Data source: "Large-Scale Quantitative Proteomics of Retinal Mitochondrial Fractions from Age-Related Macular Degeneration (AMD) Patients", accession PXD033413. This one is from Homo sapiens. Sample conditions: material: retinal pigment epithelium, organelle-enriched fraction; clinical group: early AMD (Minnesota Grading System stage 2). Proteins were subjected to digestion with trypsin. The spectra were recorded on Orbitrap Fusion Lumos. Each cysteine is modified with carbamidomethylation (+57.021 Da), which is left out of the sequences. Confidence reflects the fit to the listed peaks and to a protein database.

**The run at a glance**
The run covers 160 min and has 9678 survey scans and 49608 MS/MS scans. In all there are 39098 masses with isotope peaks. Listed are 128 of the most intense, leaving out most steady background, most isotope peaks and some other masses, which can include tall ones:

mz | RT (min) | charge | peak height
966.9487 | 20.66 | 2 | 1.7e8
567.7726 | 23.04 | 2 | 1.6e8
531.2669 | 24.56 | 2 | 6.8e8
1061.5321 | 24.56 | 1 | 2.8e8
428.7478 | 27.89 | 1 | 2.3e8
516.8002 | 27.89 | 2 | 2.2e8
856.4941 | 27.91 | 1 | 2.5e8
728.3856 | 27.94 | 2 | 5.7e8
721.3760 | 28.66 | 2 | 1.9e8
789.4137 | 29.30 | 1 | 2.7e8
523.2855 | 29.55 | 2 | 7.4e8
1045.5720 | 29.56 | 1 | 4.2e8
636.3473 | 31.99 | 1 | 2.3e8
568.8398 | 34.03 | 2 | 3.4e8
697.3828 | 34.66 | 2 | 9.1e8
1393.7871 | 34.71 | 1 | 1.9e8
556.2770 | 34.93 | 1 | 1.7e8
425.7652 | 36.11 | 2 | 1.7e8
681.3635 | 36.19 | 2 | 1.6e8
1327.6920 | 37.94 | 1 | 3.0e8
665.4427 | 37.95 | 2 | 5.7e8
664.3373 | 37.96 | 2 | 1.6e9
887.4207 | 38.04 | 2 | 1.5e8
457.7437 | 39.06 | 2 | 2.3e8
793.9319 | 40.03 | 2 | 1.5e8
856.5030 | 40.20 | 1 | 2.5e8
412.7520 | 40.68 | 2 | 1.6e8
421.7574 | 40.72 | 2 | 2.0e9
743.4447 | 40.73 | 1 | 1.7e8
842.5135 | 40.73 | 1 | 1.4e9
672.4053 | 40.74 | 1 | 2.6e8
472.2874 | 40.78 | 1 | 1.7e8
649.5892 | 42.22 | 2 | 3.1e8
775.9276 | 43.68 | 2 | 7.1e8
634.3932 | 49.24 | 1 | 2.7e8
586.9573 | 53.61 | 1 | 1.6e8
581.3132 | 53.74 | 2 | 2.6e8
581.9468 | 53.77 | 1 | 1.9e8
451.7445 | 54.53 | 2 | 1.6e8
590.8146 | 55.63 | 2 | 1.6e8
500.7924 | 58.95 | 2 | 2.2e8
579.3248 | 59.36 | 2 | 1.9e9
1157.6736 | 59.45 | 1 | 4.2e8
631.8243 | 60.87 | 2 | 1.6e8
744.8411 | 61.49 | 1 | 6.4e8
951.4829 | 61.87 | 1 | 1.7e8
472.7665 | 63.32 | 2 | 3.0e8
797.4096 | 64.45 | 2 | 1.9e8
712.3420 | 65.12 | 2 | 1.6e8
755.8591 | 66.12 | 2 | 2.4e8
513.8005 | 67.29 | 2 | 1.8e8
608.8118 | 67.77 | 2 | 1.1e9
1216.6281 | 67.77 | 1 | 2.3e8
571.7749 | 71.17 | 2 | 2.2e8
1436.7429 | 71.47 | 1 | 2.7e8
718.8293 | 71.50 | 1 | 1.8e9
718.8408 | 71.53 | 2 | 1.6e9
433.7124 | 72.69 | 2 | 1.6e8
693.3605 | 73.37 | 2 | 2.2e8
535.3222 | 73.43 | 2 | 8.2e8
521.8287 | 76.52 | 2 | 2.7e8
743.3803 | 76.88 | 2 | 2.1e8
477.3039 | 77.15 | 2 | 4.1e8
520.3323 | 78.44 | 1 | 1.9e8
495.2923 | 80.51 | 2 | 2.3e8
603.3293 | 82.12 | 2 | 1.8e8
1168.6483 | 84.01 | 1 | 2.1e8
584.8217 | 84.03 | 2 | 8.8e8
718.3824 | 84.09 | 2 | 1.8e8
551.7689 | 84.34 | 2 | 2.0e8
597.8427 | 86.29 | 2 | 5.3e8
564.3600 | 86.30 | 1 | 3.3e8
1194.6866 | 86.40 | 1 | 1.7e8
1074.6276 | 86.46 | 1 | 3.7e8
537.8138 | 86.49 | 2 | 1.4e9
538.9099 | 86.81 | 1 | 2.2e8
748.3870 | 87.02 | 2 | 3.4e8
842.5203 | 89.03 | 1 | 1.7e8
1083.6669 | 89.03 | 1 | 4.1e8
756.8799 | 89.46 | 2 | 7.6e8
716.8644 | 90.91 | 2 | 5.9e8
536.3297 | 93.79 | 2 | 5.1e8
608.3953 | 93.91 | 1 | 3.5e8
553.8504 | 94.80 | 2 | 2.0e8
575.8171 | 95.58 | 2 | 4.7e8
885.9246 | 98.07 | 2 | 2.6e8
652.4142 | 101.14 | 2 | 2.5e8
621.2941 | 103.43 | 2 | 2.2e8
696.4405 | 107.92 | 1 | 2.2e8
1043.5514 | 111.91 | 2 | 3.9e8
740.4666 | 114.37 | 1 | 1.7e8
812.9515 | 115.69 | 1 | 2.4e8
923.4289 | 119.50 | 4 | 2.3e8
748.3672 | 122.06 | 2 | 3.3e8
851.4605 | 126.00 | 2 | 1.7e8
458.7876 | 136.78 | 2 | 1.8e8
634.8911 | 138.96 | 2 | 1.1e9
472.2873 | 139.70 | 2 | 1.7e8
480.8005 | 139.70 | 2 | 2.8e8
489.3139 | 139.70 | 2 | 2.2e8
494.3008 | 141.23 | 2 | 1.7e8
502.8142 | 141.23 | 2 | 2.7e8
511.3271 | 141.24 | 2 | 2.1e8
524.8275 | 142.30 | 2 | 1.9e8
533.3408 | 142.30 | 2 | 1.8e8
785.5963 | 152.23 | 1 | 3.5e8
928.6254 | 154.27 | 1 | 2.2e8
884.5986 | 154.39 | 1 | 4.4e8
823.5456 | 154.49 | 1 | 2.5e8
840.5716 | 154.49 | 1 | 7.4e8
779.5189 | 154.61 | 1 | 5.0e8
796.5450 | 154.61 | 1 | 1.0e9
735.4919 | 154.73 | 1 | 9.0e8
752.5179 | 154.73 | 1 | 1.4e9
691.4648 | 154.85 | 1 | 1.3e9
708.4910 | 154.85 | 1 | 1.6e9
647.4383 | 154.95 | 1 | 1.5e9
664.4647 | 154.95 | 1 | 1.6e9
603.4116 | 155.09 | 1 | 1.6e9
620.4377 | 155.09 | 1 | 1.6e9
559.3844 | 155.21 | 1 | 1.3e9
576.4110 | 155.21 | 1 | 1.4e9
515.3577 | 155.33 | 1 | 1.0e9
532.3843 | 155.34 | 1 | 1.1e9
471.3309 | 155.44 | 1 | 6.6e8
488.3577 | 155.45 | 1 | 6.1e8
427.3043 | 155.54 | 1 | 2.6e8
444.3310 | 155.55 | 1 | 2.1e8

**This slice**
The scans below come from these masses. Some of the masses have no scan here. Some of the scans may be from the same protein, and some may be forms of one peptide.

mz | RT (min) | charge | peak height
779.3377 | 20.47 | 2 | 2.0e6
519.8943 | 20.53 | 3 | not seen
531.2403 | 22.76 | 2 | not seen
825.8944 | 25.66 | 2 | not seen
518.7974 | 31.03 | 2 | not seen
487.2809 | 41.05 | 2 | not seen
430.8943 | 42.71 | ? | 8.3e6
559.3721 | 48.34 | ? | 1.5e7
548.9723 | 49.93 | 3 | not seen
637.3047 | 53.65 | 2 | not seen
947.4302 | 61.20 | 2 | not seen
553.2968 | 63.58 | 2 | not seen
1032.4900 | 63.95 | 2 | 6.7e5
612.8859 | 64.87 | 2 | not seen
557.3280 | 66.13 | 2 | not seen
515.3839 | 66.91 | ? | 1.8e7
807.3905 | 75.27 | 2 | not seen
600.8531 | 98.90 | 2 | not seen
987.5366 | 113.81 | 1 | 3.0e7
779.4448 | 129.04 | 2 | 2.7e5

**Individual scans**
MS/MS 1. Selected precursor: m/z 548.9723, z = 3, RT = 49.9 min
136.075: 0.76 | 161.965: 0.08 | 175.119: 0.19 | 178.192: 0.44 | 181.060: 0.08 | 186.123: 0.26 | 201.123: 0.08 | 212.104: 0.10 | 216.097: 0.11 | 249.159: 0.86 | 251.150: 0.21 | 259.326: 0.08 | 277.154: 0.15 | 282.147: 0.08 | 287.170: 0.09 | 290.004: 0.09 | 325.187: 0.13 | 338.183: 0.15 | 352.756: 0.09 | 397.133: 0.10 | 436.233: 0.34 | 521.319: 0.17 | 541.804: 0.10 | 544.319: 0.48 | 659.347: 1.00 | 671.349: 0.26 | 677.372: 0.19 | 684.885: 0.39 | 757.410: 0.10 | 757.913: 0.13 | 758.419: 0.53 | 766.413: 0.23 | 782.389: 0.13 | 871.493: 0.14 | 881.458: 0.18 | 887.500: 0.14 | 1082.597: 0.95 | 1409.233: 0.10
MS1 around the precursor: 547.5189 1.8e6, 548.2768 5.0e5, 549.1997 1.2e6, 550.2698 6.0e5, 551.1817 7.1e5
Matched peaks: 659.35: y6; 1082.60: y10; 249.16: a2; 136.08: immonium Y; 758.42: y7; 544.32: y5; 684.89: y13++; 186.12: int GK; 766.41: y14++; 175.12: y1; 277.15: b2; 887.50: b8; 871.49: y8; 757.91: y14-H2O++ isotope; 325.19: int PNL; 541.80: y10++; 757.41: y14-H2O++; 212.10: int PN; 287.17: int TGK
Proposed sequence: LYTGKPNLVN[+0.9840]GLQAR
Estimated confidence: high
From: Ergosterol biosynthetic protein 28 homolog (ERG28, Q9UKR5)

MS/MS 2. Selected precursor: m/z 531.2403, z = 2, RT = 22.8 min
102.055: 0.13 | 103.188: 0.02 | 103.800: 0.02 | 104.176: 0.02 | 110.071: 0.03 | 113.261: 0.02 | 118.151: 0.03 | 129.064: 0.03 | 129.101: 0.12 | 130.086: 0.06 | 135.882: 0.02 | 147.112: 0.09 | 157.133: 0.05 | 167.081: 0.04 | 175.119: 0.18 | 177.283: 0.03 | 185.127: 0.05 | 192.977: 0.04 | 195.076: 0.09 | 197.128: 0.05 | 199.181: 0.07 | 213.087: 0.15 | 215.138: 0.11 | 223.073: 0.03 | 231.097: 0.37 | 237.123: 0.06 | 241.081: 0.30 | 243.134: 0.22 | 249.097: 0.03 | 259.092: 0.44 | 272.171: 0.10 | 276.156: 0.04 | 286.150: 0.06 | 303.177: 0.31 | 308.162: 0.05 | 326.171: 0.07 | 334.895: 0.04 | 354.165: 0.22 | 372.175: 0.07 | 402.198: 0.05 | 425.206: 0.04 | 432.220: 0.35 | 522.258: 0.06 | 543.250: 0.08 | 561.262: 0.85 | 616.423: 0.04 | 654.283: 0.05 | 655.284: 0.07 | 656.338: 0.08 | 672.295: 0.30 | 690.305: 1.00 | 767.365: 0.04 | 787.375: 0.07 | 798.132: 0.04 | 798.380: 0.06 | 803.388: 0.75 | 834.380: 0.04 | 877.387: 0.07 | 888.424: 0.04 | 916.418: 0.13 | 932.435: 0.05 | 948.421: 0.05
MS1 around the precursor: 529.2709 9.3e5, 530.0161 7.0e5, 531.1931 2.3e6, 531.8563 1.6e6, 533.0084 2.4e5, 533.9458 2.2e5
Matched peaks: 690.31: y5; 561.26: y4; 803.39: y6; 259.09: b2; 231.10: a2; 432.22: y3; 303.18: y2; 241.08: b2-H2O; 672.30: y5-H2O; 243.13: int EL; 354.17: b3-H2O; 175.12: y1; 102.06: a1; 215.14: int EL-CO; 543.25: y4-H2O; 372.18: b3; 286.15: y2-NH3; 402.20: y6++; 932.44: y7
Proposed sequence: EELEEEQR
Estimated confidence: high
From: Matrix-remodeling-associated protein 7 (MXRA7, P84157)

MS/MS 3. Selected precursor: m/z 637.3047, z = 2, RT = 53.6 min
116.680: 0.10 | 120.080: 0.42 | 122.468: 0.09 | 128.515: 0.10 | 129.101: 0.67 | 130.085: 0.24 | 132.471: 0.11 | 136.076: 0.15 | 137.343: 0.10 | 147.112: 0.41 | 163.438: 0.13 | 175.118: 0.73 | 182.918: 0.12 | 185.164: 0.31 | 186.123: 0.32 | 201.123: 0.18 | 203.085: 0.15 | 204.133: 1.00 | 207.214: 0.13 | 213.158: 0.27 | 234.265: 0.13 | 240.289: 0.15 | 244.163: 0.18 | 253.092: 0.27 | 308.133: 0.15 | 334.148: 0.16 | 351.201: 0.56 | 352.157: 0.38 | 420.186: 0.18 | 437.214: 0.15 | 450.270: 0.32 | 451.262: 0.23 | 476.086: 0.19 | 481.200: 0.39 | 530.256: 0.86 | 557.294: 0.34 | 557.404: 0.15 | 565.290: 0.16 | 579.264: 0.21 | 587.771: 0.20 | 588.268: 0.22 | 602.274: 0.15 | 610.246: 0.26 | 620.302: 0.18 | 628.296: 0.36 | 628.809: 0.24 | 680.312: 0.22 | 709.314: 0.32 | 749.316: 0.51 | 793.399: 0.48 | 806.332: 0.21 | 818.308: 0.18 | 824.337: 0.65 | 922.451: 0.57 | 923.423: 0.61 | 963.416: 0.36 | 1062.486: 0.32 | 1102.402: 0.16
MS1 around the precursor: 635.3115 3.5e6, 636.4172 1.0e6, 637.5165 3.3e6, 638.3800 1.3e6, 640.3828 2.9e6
Matched peaks: 204.13: y2; 530.26: y9++; 129.10: y1-H2O; 824.34: b7; 923.42: b8; 922.45: y8; 351.20: y3; 793.40: y7; 120.08: immonium F; 147.11: y1; 481.20: b4; 352.16: b3; 628.30: precursor-H2O++; 186.12: y2-H2O; 709.31: b6; 450.27: y4; 253.09: int DH; 130.09: y1-NH3; 680.31: y6; 588.27: y10++ isotope; 579.26: y10-NH3++; 806.33: b7-H2O; 587.77: y10++; 334.15: b3-H2O; 565.29: y5
Proposed sequence: VDHELDDVFGK
Estimated confidence: high
From: Cytochrome P450 4V2 (CYP4V2, Q6ZWL3)

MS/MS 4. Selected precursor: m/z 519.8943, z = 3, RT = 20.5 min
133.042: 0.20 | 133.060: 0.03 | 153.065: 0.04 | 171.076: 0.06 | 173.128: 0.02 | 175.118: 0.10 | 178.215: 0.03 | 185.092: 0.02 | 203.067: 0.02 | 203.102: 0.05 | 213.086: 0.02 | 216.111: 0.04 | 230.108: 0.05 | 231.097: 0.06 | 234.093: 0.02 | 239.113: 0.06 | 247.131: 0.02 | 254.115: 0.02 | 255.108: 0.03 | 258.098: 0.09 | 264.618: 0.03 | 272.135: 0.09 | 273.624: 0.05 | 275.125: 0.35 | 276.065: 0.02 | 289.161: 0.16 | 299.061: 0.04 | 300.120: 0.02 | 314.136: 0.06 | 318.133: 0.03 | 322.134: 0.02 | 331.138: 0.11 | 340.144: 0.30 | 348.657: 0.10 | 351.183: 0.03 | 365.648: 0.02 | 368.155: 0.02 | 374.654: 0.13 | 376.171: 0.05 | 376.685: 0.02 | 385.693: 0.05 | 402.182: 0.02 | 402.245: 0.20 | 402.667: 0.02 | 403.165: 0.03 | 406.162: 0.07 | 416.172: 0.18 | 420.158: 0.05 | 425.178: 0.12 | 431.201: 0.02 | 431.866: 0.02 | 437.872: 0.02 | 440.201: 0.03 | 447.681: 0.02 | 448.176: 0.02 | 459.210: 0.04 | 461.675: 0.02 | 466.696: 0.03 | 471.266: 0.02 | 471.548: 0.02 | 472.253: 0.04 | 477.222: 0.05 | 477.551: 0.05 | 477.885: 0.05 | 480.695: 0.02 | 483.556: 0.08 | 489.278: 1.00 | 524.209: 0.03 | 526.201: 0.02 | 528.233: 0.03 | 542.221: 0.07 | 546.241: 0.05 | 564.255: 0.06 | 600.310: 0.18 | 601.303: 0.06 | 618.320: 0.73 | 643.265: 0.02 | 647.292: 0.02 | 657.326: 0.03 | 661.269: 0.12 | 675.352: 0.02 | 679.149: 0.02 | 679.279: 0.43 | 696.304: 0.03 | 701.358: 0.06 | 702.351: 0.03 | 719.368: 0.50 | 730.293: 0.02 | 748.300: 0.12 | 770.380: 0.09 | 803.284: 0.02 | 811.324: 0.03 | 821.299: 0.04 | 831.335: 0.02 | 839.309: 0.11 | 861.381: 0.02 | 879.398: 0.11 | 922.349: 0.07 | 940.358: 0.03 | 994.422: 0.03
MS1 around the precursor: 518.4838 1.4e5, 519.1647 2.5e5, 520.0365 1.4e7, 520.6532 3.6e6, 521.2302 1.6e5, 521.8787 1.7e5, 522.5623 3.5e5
Matched peaks: 489.28: y4; 618.32: y5; 719.37: y6; 679.28: b6; 275.13: b2; 340.14: b6++; 133.04: immonium C(cam); 402.25: y3; 600.31: y5-H2O; 289.16: y2; 661.27: b6-H2O; 331.14: b6-H2O++; 879.40: y7; 839.31: b7; 175.12: y1; 272.14: y2-NH3; 922.35: b8-H2O; 239.11: b4++; 701.36: y6-H2O; 231.10: int TE; 564.26: b5; 376.17: b3; 273.62: b5-H2O++; 203.10: int TT; 546.24: b5-H2O; 230.11: b4-H2O++; 420.16: b7++; 477.22: b4; 472.25: y4-NH3; 821.30: b7-H2O; 459.21: b4-H2O; 351.18: y6-H2O++; 940.36: b8; 440.20: y7++; 994.42: y8; 526.20: b9-H2O++; 213.09: int TE-H2O; 203.07: int SD; 276.07: int DC; 861.38: y7-H2O; 185.09: int TT-H2O; 461.68: b8-H2O++; 471.27: y4-H2O; 431.20: y7-H2O++; 247.13: a2
Proposed sequence: HHTTSDCTESLNR
Estimated confidence: high
From: Visual pigment-like receptor peropsin (RRH, O14718)

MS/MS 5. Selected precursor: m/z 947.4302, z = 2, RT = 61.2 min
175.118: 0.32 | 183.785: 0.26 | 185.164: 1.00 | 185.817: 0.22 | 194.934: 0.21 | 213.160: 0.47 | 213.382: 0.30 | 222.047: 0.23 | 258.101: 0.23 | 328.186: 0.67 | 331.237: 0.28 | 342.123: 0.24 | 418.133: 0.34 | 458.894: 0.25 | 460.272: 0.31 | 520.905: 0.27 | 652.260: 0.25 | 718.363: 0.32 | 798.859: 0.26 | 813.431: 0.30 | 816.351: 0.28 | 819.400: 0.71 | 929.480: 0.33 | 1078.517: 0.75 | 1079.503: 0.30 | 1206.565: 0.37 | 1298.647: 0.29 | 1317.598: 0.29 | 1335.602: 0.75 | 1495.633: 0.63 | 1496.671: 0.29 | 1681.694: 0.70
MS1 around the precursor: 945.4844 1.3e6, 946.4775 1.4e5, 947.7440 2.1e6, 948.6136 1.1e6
Matched peaks: 185.16: a2; 1335.60: y11; 1078.52: y9; 819.40: y7; 1681.69: y14; 328.19: b3; 1495.63: y12; 213.16: b2; 1206.57: y10; 718.36: y6; 460.27: y4; 1317.60: y11-H2O; 816.35: b7; 331.24: y3
Proposed sequence: IVDACEQMQTEEEAIK
Estimated confidence: high
From: Cone cGMP-specific 3',5'-cyclic phosphodiesterase subunit alpha' (PDE6C, P51160)

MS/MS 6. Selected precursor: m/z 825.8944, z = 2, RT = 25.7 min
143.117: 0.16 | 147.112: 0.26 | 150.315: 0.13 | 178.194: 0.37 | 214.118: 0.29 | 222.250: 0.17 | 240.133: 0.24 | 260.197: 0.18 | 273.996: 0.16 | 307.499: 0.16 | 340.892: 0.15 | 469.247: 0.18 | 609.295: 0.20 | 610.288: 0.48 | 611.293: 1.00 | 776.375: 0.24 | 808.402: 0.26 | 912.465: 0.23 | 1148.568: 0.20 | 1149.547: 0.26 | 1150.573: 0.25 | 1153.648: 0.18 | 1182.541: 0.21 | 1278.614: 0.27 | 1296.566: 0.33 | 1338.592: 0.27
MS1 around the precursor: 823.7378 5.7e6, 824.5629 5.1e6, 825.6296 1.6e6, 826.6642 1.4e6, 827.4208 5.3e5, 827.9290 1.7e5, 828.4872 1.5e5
Matched peaks: 1296.57: b11; 214.12: b2; 1338.59: y11; 147.11: y1; 776.38: y13++; 912.47: y8; 1182.54: b10; 469.25: y4
Proposed sequence: VNVCEHCLVANHAK
Estimated confidence: high
From: Zinc finger protein-like 1 (ZFPL1, O95159)

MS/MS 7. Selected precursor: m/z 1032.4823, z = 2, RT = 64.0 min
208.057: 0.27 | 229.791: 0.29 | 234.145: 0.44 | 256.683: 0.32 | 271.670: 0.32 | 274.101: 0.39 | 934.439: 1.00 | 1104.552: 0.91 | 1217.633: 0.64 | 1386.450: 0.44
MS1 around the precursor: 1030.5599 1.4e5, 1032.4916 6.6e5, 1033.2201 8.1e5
Matched peaks: 934.44: y8; 1104.55: y10; 1217.63: y11; 234.15: y2; 274.10: int SGE
Proposed sequence: ELSGESDELGISQDEQLSK
Estimated confidence: low
From: SH3 domain-containing kinase-binding protein 1 (SH3KBP1, Q96B97), if the peptide is right

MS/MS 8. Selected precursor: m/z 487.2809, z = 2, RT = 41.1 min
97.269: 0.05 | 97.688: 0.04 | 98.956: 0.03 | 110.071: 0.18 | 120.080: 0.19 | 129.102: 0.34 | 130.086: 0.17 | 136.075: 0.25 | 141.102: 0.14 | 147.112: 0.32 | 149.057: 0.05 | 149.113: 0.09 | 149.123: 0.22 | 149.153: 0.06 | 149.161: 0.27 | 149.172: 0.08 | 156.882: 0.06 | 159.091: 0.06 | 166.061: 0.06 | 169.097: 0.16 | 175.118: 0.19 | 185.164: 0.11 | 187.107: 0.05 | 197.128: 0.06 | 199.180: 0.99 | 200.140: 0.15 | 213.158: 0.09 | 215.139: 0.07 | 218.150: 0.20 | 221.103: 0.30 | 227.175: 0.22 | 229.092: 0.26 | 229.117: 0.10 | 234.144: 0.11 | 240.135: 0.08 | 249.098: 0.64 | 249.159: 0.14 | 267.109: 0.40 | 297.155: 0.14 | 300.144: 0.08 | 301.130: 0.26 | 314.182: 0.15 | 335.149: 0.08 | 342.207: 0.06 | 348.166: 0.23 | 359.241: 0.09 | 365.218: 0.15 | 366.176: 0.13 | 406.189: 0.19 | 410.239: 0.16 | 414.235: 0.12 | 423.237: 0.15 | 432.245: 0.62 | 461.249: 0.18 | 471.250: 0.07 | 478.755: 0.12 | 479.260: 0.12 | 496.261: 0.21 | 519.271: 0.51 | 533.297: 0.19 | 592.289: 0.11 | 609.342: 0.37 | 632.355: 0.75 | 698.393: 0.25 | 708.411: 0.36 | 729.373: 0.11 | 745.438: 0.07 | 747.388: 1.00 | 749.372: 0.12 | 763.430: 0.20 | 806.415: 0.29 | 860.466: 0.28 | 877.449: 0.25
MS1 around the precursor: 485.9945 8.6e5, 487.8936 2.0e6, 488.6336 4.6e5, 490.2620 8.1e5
Matched peaks: 747.39: y7; 199.18: a2; 632.36: y6; 432.25: y4; 129.10: y1-H2O; 147.11: y1; 860.47: y8; 227.18: b2; 533.30: y5; 130.09: y1-NH3; 414.24: y4-H2O; 234.14: y2; 729.37: y7-H2O; 342.21: b3
Proposed sequence: LLDVTPTSK
Estimated confidence: high
From: Cone cGMP-specific 3',5'-cyclic phosphodiesterase subunit alpha' (PDE6C, P51160)

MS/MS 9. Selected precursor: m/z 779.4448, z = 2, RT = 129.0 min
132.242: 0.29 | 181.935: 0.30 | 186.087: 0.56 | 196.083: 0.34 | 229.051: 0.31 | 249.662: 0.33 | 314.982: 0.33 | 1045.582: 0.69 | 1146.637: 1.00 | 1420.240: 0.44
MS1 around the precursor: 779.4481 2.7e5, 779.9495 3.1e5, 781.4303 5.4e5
Matched peaks: 1146.64: y10; 1045.58: y9; 186.09: b2
Proposed sequence: ANLLTTEEILTLAR
Estimated confidence: low
From: Molybdenum cofactor biosynthesis protein 1 (MOCS1, Q9NZB8), if the peptide is right

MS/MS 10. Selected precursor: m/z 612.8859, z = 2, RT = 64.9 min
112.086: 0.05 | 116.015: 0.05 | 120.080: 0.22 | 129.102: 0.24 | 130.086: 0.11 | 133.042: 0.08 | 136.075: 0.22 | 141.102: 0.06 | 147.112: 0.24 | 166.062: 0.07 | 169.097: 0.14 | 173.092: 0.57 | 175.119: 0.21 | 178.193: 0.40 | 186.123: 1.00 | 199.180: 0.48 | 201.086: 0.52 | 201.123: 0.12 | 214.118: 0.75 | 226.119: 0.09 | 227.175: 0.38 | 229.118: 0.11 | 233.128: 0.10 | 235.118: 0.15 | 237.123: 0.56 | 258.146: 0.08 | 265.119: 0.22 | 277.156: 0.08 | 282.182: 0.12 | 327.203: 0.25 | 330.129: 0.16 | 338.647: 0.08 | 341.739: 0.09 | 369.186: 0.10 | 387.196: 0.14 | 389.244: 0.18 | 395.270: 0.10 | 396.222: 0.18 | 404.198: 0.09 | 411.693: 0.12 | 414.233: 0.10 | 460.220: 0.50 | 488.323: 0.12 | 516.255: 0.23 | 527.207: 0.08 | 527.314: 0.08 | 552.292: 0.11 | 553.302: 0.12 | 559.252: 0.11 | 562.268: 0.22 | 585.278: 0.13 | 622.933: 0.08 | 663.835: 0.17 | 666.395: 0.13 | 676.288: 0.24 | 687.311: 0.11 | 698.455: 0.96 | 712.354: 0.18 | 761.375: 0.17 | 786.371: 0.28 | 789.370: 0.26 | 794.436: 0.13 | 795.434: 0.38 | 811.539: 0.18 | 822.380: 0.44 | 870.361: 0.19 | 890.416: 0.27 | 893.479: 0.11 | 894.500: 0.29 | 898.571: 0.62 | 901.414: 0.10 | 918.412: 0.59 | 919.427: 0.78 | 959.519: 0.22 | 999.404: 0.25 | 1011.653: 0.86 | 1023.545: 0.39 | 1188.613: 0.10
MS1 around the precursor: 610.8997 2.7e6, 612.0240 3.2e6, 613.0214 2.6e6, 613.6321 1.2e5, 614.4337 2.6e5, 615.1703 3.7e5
Matched peaks: 186.12: a2; 698.46: y6; 1011.65: y9; 214.12: b2; 898.57: y8; 327.20: b3; 129.10: y1-H2O; 147.11: y1; 811.54: y7; 396.22: b4-H2O; 488.32: y4; 130.09: y1-NH3; 414.23: b4; 527.31: b5
Proposed sequence: NVLSLPIVNKK
Estimated confidence: high
From: Cone cGMP-specific 3',5'-cyclic phosphodiesterase subunit alpha' (PDE6C, P51160)

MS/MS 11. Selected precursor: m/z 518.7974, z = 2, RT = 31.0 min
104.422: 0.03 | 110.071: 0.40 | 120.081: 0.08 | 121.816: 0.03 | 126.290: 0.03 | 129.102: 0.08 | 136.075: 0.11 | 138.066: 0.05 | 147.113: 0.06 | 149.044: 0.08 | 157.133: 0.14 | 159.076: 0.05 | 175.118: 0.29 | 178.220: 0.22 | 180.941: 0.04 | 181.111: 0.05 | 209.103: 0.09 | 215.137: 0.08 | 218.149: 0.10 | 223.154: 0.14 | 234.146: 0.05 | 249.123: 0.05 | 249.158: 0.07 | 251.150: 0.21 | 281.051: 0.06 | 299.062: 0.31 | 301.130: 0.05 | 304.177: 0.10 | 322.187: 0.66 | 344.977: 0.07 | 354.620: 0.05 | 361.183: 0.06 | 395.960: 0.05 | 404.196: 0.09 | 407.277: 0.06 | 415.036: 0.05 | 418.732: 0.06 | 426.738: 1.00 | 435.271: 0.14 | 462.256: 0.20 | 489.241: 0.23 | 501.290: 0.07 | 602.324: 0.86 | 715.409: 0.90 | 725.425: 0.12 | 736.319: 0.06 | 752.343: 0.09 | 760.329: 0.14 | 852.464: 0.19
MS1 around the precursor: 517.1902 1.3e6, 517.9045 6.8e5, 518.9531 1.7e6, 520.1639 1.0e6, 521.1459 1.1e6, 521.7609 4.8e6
Matched peaks: 426.74: y7++; 715.41: y6; 602.32: y5; 322.19: b3; 110.07: immonium H; 175.12: y1; 489.24: y4; 251.15: int HL; 462.26: y8++; 852.46: y7; 157.13: a2; 435.27: b4; 223.15: int HL-CO; 304.18: b3-H2O; 209.10: int AH; 407.28: a4; 361.18: y3
Proposed sequence: LAHLLQADR
Estimated confidence: high
From: Cone cGMP-specific 3',5'-cyclic phosphodiesterase subunit alpha' (PDE6C, P51160)

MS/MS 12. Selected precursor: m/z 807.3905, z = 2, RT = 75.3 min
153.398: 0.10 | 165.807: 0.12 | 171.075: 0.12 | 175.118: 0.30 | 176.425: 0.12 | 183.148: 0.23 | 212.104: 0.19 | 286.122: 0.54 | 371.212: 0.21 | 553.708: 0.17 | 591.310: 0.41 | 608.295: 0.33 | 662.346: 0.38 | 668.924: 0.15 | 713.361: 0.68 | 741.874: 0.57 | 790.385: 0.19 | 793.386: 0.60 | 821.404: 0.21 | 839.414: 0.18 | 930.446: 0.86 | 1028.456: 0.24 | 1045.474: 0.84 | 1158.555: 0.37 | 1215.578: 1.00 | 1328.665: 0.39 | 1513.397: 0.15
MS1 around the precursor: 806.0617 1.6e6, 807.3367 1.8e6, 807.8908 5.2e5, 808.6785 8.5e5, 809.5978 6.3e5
Matched peaks: 1215.58: y11; 930.45: y8; 1045.47: y9; 713.36: y13++; 793.39: y7; 741.87: y14++; 286.12: b3; 591.31: y5; 1328.67: y12; 662.35: y6; 1158.56: y10; 608.30: y11++; 175.12: y1; 1028.46: y9-NH3; 821.40: b8
Proposed sequence: MGPLGLDHMASSIER
Estimated confidence: high
From: Heterogeneous nuclear ribonucleoprotein M (HNRNPM, P52272)

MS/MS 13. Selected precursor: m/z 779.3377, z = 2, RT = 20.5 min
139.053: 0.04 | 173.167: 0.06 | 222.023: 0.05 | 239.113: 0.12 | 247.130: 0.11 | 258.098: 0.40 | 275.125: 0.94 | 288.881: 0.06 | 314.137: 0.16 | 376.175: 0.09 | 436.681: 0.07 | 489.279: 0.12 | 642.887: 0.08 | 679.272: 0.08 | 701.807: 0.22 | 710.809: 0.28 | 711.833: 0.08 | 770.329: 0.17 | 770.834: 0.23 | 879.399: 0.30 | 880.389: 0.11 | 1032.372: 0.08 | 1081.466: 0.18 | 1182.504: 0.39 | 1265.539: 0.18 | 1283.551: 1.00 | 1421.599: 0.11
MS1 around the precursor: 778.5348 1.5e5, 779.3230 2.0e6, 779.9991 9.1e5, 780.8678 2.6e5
Same neutral mass as scan 4, at another charge and at about the same time. Recurring here: scan 4's b2, b3, y4 and y7.
Matched peaks: 1283.55: y11; 275.13: b2; 1182.50: y10; 879.40: y7; 710.81: y12++; 770.83: precursor-H2O++ isotope; 701.81: y12-H2O++; 1265.54: y11-H2O; 1081.47: y9; 770.33: precursor-H2O++; 239.11: int HT; 489.28: y4; 247.13: a2; 376.18: b3
Proposed sequence: HHTTSDCTESLNR
Estimated confidence: high
From: Visual pigment-like receptor peropsin (RRH, O14718)

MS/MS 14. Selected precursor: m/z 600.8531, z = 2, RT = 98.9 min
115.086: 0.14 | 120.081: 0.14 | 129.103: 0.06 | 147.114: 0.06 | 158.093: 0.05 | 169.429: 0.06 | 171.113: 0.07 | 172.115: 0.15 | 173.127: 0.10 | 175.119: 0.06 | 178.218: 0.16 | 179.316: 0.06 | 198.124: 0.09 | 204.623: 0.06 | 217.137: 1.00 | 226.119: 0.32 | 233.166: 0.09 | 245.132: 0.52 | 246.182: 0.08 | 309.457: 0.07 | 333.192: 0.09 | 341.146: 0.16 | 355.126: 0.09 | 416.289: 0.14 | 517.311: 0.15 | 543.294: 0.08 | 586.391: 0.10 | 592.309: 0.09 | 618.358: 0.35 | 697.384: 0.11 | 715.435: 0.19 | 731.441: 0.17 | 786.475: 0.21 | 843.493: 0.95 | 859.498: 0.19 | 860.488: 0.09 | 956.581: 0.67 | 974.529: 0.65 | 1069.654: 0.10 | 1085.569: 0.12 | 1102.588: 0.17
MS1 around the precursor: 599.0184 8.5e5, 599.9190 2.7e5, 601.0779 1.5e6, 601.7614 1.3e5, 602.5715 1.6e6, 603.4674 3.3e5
Matched peaks: 217.14: a2; 843.49: y9; 956.58: y10; 245.13: b2; 786.48: y8; 715.44: y7; 416.29: y4; 586.39: y6; 1069.65: y11; 246.18: y2; 171.11: int LG; 147.11: y1; 129.10: y1-H2O
Proposed sequence: MLLGAEAVGLVK
Estimated confidence: high
From: Anoctamin-10 (ANO10, Q9NW15)

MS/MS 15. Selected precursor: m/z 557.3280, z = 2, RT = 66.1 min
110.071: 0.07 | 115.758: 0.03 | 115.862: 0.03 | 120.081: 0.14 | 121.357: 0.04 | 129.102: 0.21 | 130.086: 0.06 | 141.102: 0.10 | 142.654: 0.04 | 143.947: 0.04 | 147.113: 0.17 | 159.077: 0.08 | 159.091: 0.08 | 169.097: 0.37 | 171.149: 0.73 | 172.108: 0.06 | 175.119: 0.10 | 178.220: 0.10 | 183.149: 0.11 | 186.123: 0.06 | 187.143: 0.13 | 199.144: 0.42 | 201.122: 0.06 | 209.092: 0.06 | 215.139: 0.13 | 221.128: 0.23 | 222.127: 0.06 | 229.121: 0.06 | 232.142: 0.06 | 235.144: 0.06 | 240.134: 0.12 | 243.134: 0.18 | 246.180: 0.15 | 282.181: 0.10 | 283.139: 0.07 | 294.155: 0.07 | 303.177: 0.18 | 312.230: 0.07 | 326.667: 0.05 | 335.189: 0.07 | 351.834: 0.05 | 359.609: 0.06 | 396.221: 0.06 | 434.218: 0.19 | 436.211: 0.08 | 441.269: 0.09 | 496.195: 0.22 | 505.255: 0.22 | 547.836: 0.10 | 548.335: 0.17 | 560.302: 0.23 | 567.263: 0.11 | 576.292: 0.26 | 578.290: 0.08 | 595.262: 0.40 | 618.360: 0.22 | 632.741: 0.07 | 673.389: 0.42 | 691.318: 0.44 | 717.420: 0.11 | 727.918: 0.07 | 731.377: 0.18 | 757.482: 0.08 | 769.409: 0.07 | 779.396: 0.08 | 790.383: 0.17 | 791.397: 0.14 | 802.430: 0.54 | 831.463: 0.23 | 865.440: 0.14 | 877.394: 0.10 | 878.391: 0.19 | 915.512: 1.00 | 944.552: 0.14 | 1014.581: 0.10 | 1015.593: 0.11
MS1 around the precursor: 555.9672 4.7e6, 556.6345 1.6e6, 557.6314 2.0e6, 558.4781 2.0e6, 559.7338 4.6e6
Matched peaks: 915.51: y8; 171.15: a2; 802.43: y7; 199.14: b2; 673.39: y6; 560.30: y5; 129.10: y1-H2O; 147.11: y1; 246.18: y2; 1015.59: y9 isotope; 1014.58: y9; 441.27: b4; 312.23: b3; 130.09: y1-NH3
Proposed sequence: VVIELAQDVK
Estimated confidence: high
From: Anoctamin-10 (ANO10, Q9NW15)

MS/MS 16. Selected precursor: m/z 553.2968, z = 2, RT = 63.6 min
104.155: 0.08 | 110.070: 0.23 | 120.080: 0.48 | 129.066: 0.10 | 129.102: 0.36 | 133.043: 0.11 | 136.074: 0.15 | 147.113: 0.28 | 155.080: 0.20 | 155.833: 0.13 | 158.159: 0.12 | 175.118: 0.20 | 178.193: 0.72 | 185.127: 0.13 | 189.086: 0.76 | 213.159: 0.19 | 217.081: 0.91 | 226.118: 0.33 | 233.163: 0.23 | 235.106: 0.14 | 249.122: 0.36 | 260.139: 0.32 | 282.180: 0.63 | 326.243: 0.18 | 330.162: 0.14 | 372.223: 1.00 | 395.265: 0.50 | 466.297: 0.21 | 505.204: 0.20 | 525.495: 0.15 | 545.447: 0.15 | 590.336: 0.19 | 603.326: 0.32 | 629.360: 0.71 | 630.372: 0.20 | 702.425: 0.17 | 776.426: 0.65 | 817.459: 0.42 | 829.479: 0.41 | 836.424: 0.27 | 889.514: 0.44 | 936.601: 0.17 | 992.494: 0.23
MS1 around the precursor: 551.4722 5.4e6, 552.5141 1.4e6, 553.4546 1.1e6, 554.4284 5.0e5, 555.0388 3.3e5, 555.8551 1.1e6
Matched peaks: 372.22: y3; 217.08: b2; 189.09: a2; 629.36: y6; 776.43: y7; 120.08: immonium F; 889.51: y8; 129.10: y1-H2O; 147.11: y1; 330.16: b3
Proposed sequence: SELFSGLPQK
Estimated confidence: high
From: Probable arginine--tRNA ligase, mitochondrial (RARS2, Q5T160)

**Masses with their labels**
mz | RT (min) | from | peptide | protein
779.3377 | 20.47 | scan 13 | HHTTSDCTESLNR | RRH
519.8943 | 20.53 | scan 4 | HHTTSDCTESLNR | RRH
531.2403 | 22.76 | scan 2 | EELEEEQR | MXRA7
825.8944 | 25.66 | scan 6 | VNVCEHCLVANHAK | ZFPL1
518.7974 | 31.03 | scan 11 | LAHLLQADR | PDE6C
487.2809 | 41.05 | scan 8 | LLDVTPTSK | PDE6C
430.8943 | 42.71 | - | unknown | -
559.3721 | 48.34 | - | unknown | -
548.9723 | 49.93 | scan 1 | LYTGKPNLVN[+0.9840]GLQAR | ERG28
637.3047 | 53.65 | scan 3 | VDHELDDVFGK | CYP4V2
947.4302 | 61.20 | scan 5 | IVDACEQMQTEEEAIK | PDE6C
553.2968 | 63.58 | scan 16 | SELFSGLPQK | RARS2
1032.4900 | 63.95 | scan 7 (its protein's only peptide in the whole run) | ELSGESDELGISQDEQLSK (uncertain) | SH3KBP1, if the peptide is right (rests on one peptide)
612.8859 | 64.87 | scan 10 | NVLSLPIVNKK | PDE6C
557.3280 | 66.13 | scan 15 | VVIELAQDVK | ANO10
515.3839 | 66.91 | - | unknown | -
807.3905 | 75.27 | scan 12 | MGPLGLDHMASSIER | HNRNPM
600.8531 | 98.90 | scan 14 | MLLGAEAVGLVK | ANO10
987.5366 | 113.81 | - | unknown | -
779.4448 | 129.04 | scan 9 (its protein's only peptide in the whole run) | ANLLTTEEILTLAR (uncertain) | MOCS1, if the peptide is right (rests on one peptide)

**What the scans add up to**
- Scans 5, 8, 10 and 11: 4 peptides of Cone cGMP-specific 3',5'-cyclic phosphodiesterase subunit alpha' (PDE6C, P51160). These scans cover residues 87-95, 114-122, 386-396 and 687-702 of its 858 residues.
- Scans 14 and 15: 2 peptides of Anoctamin-10 (ANO10, Q9NW15). These scans cover residues 19-28 and 79-90 of its 660 residues.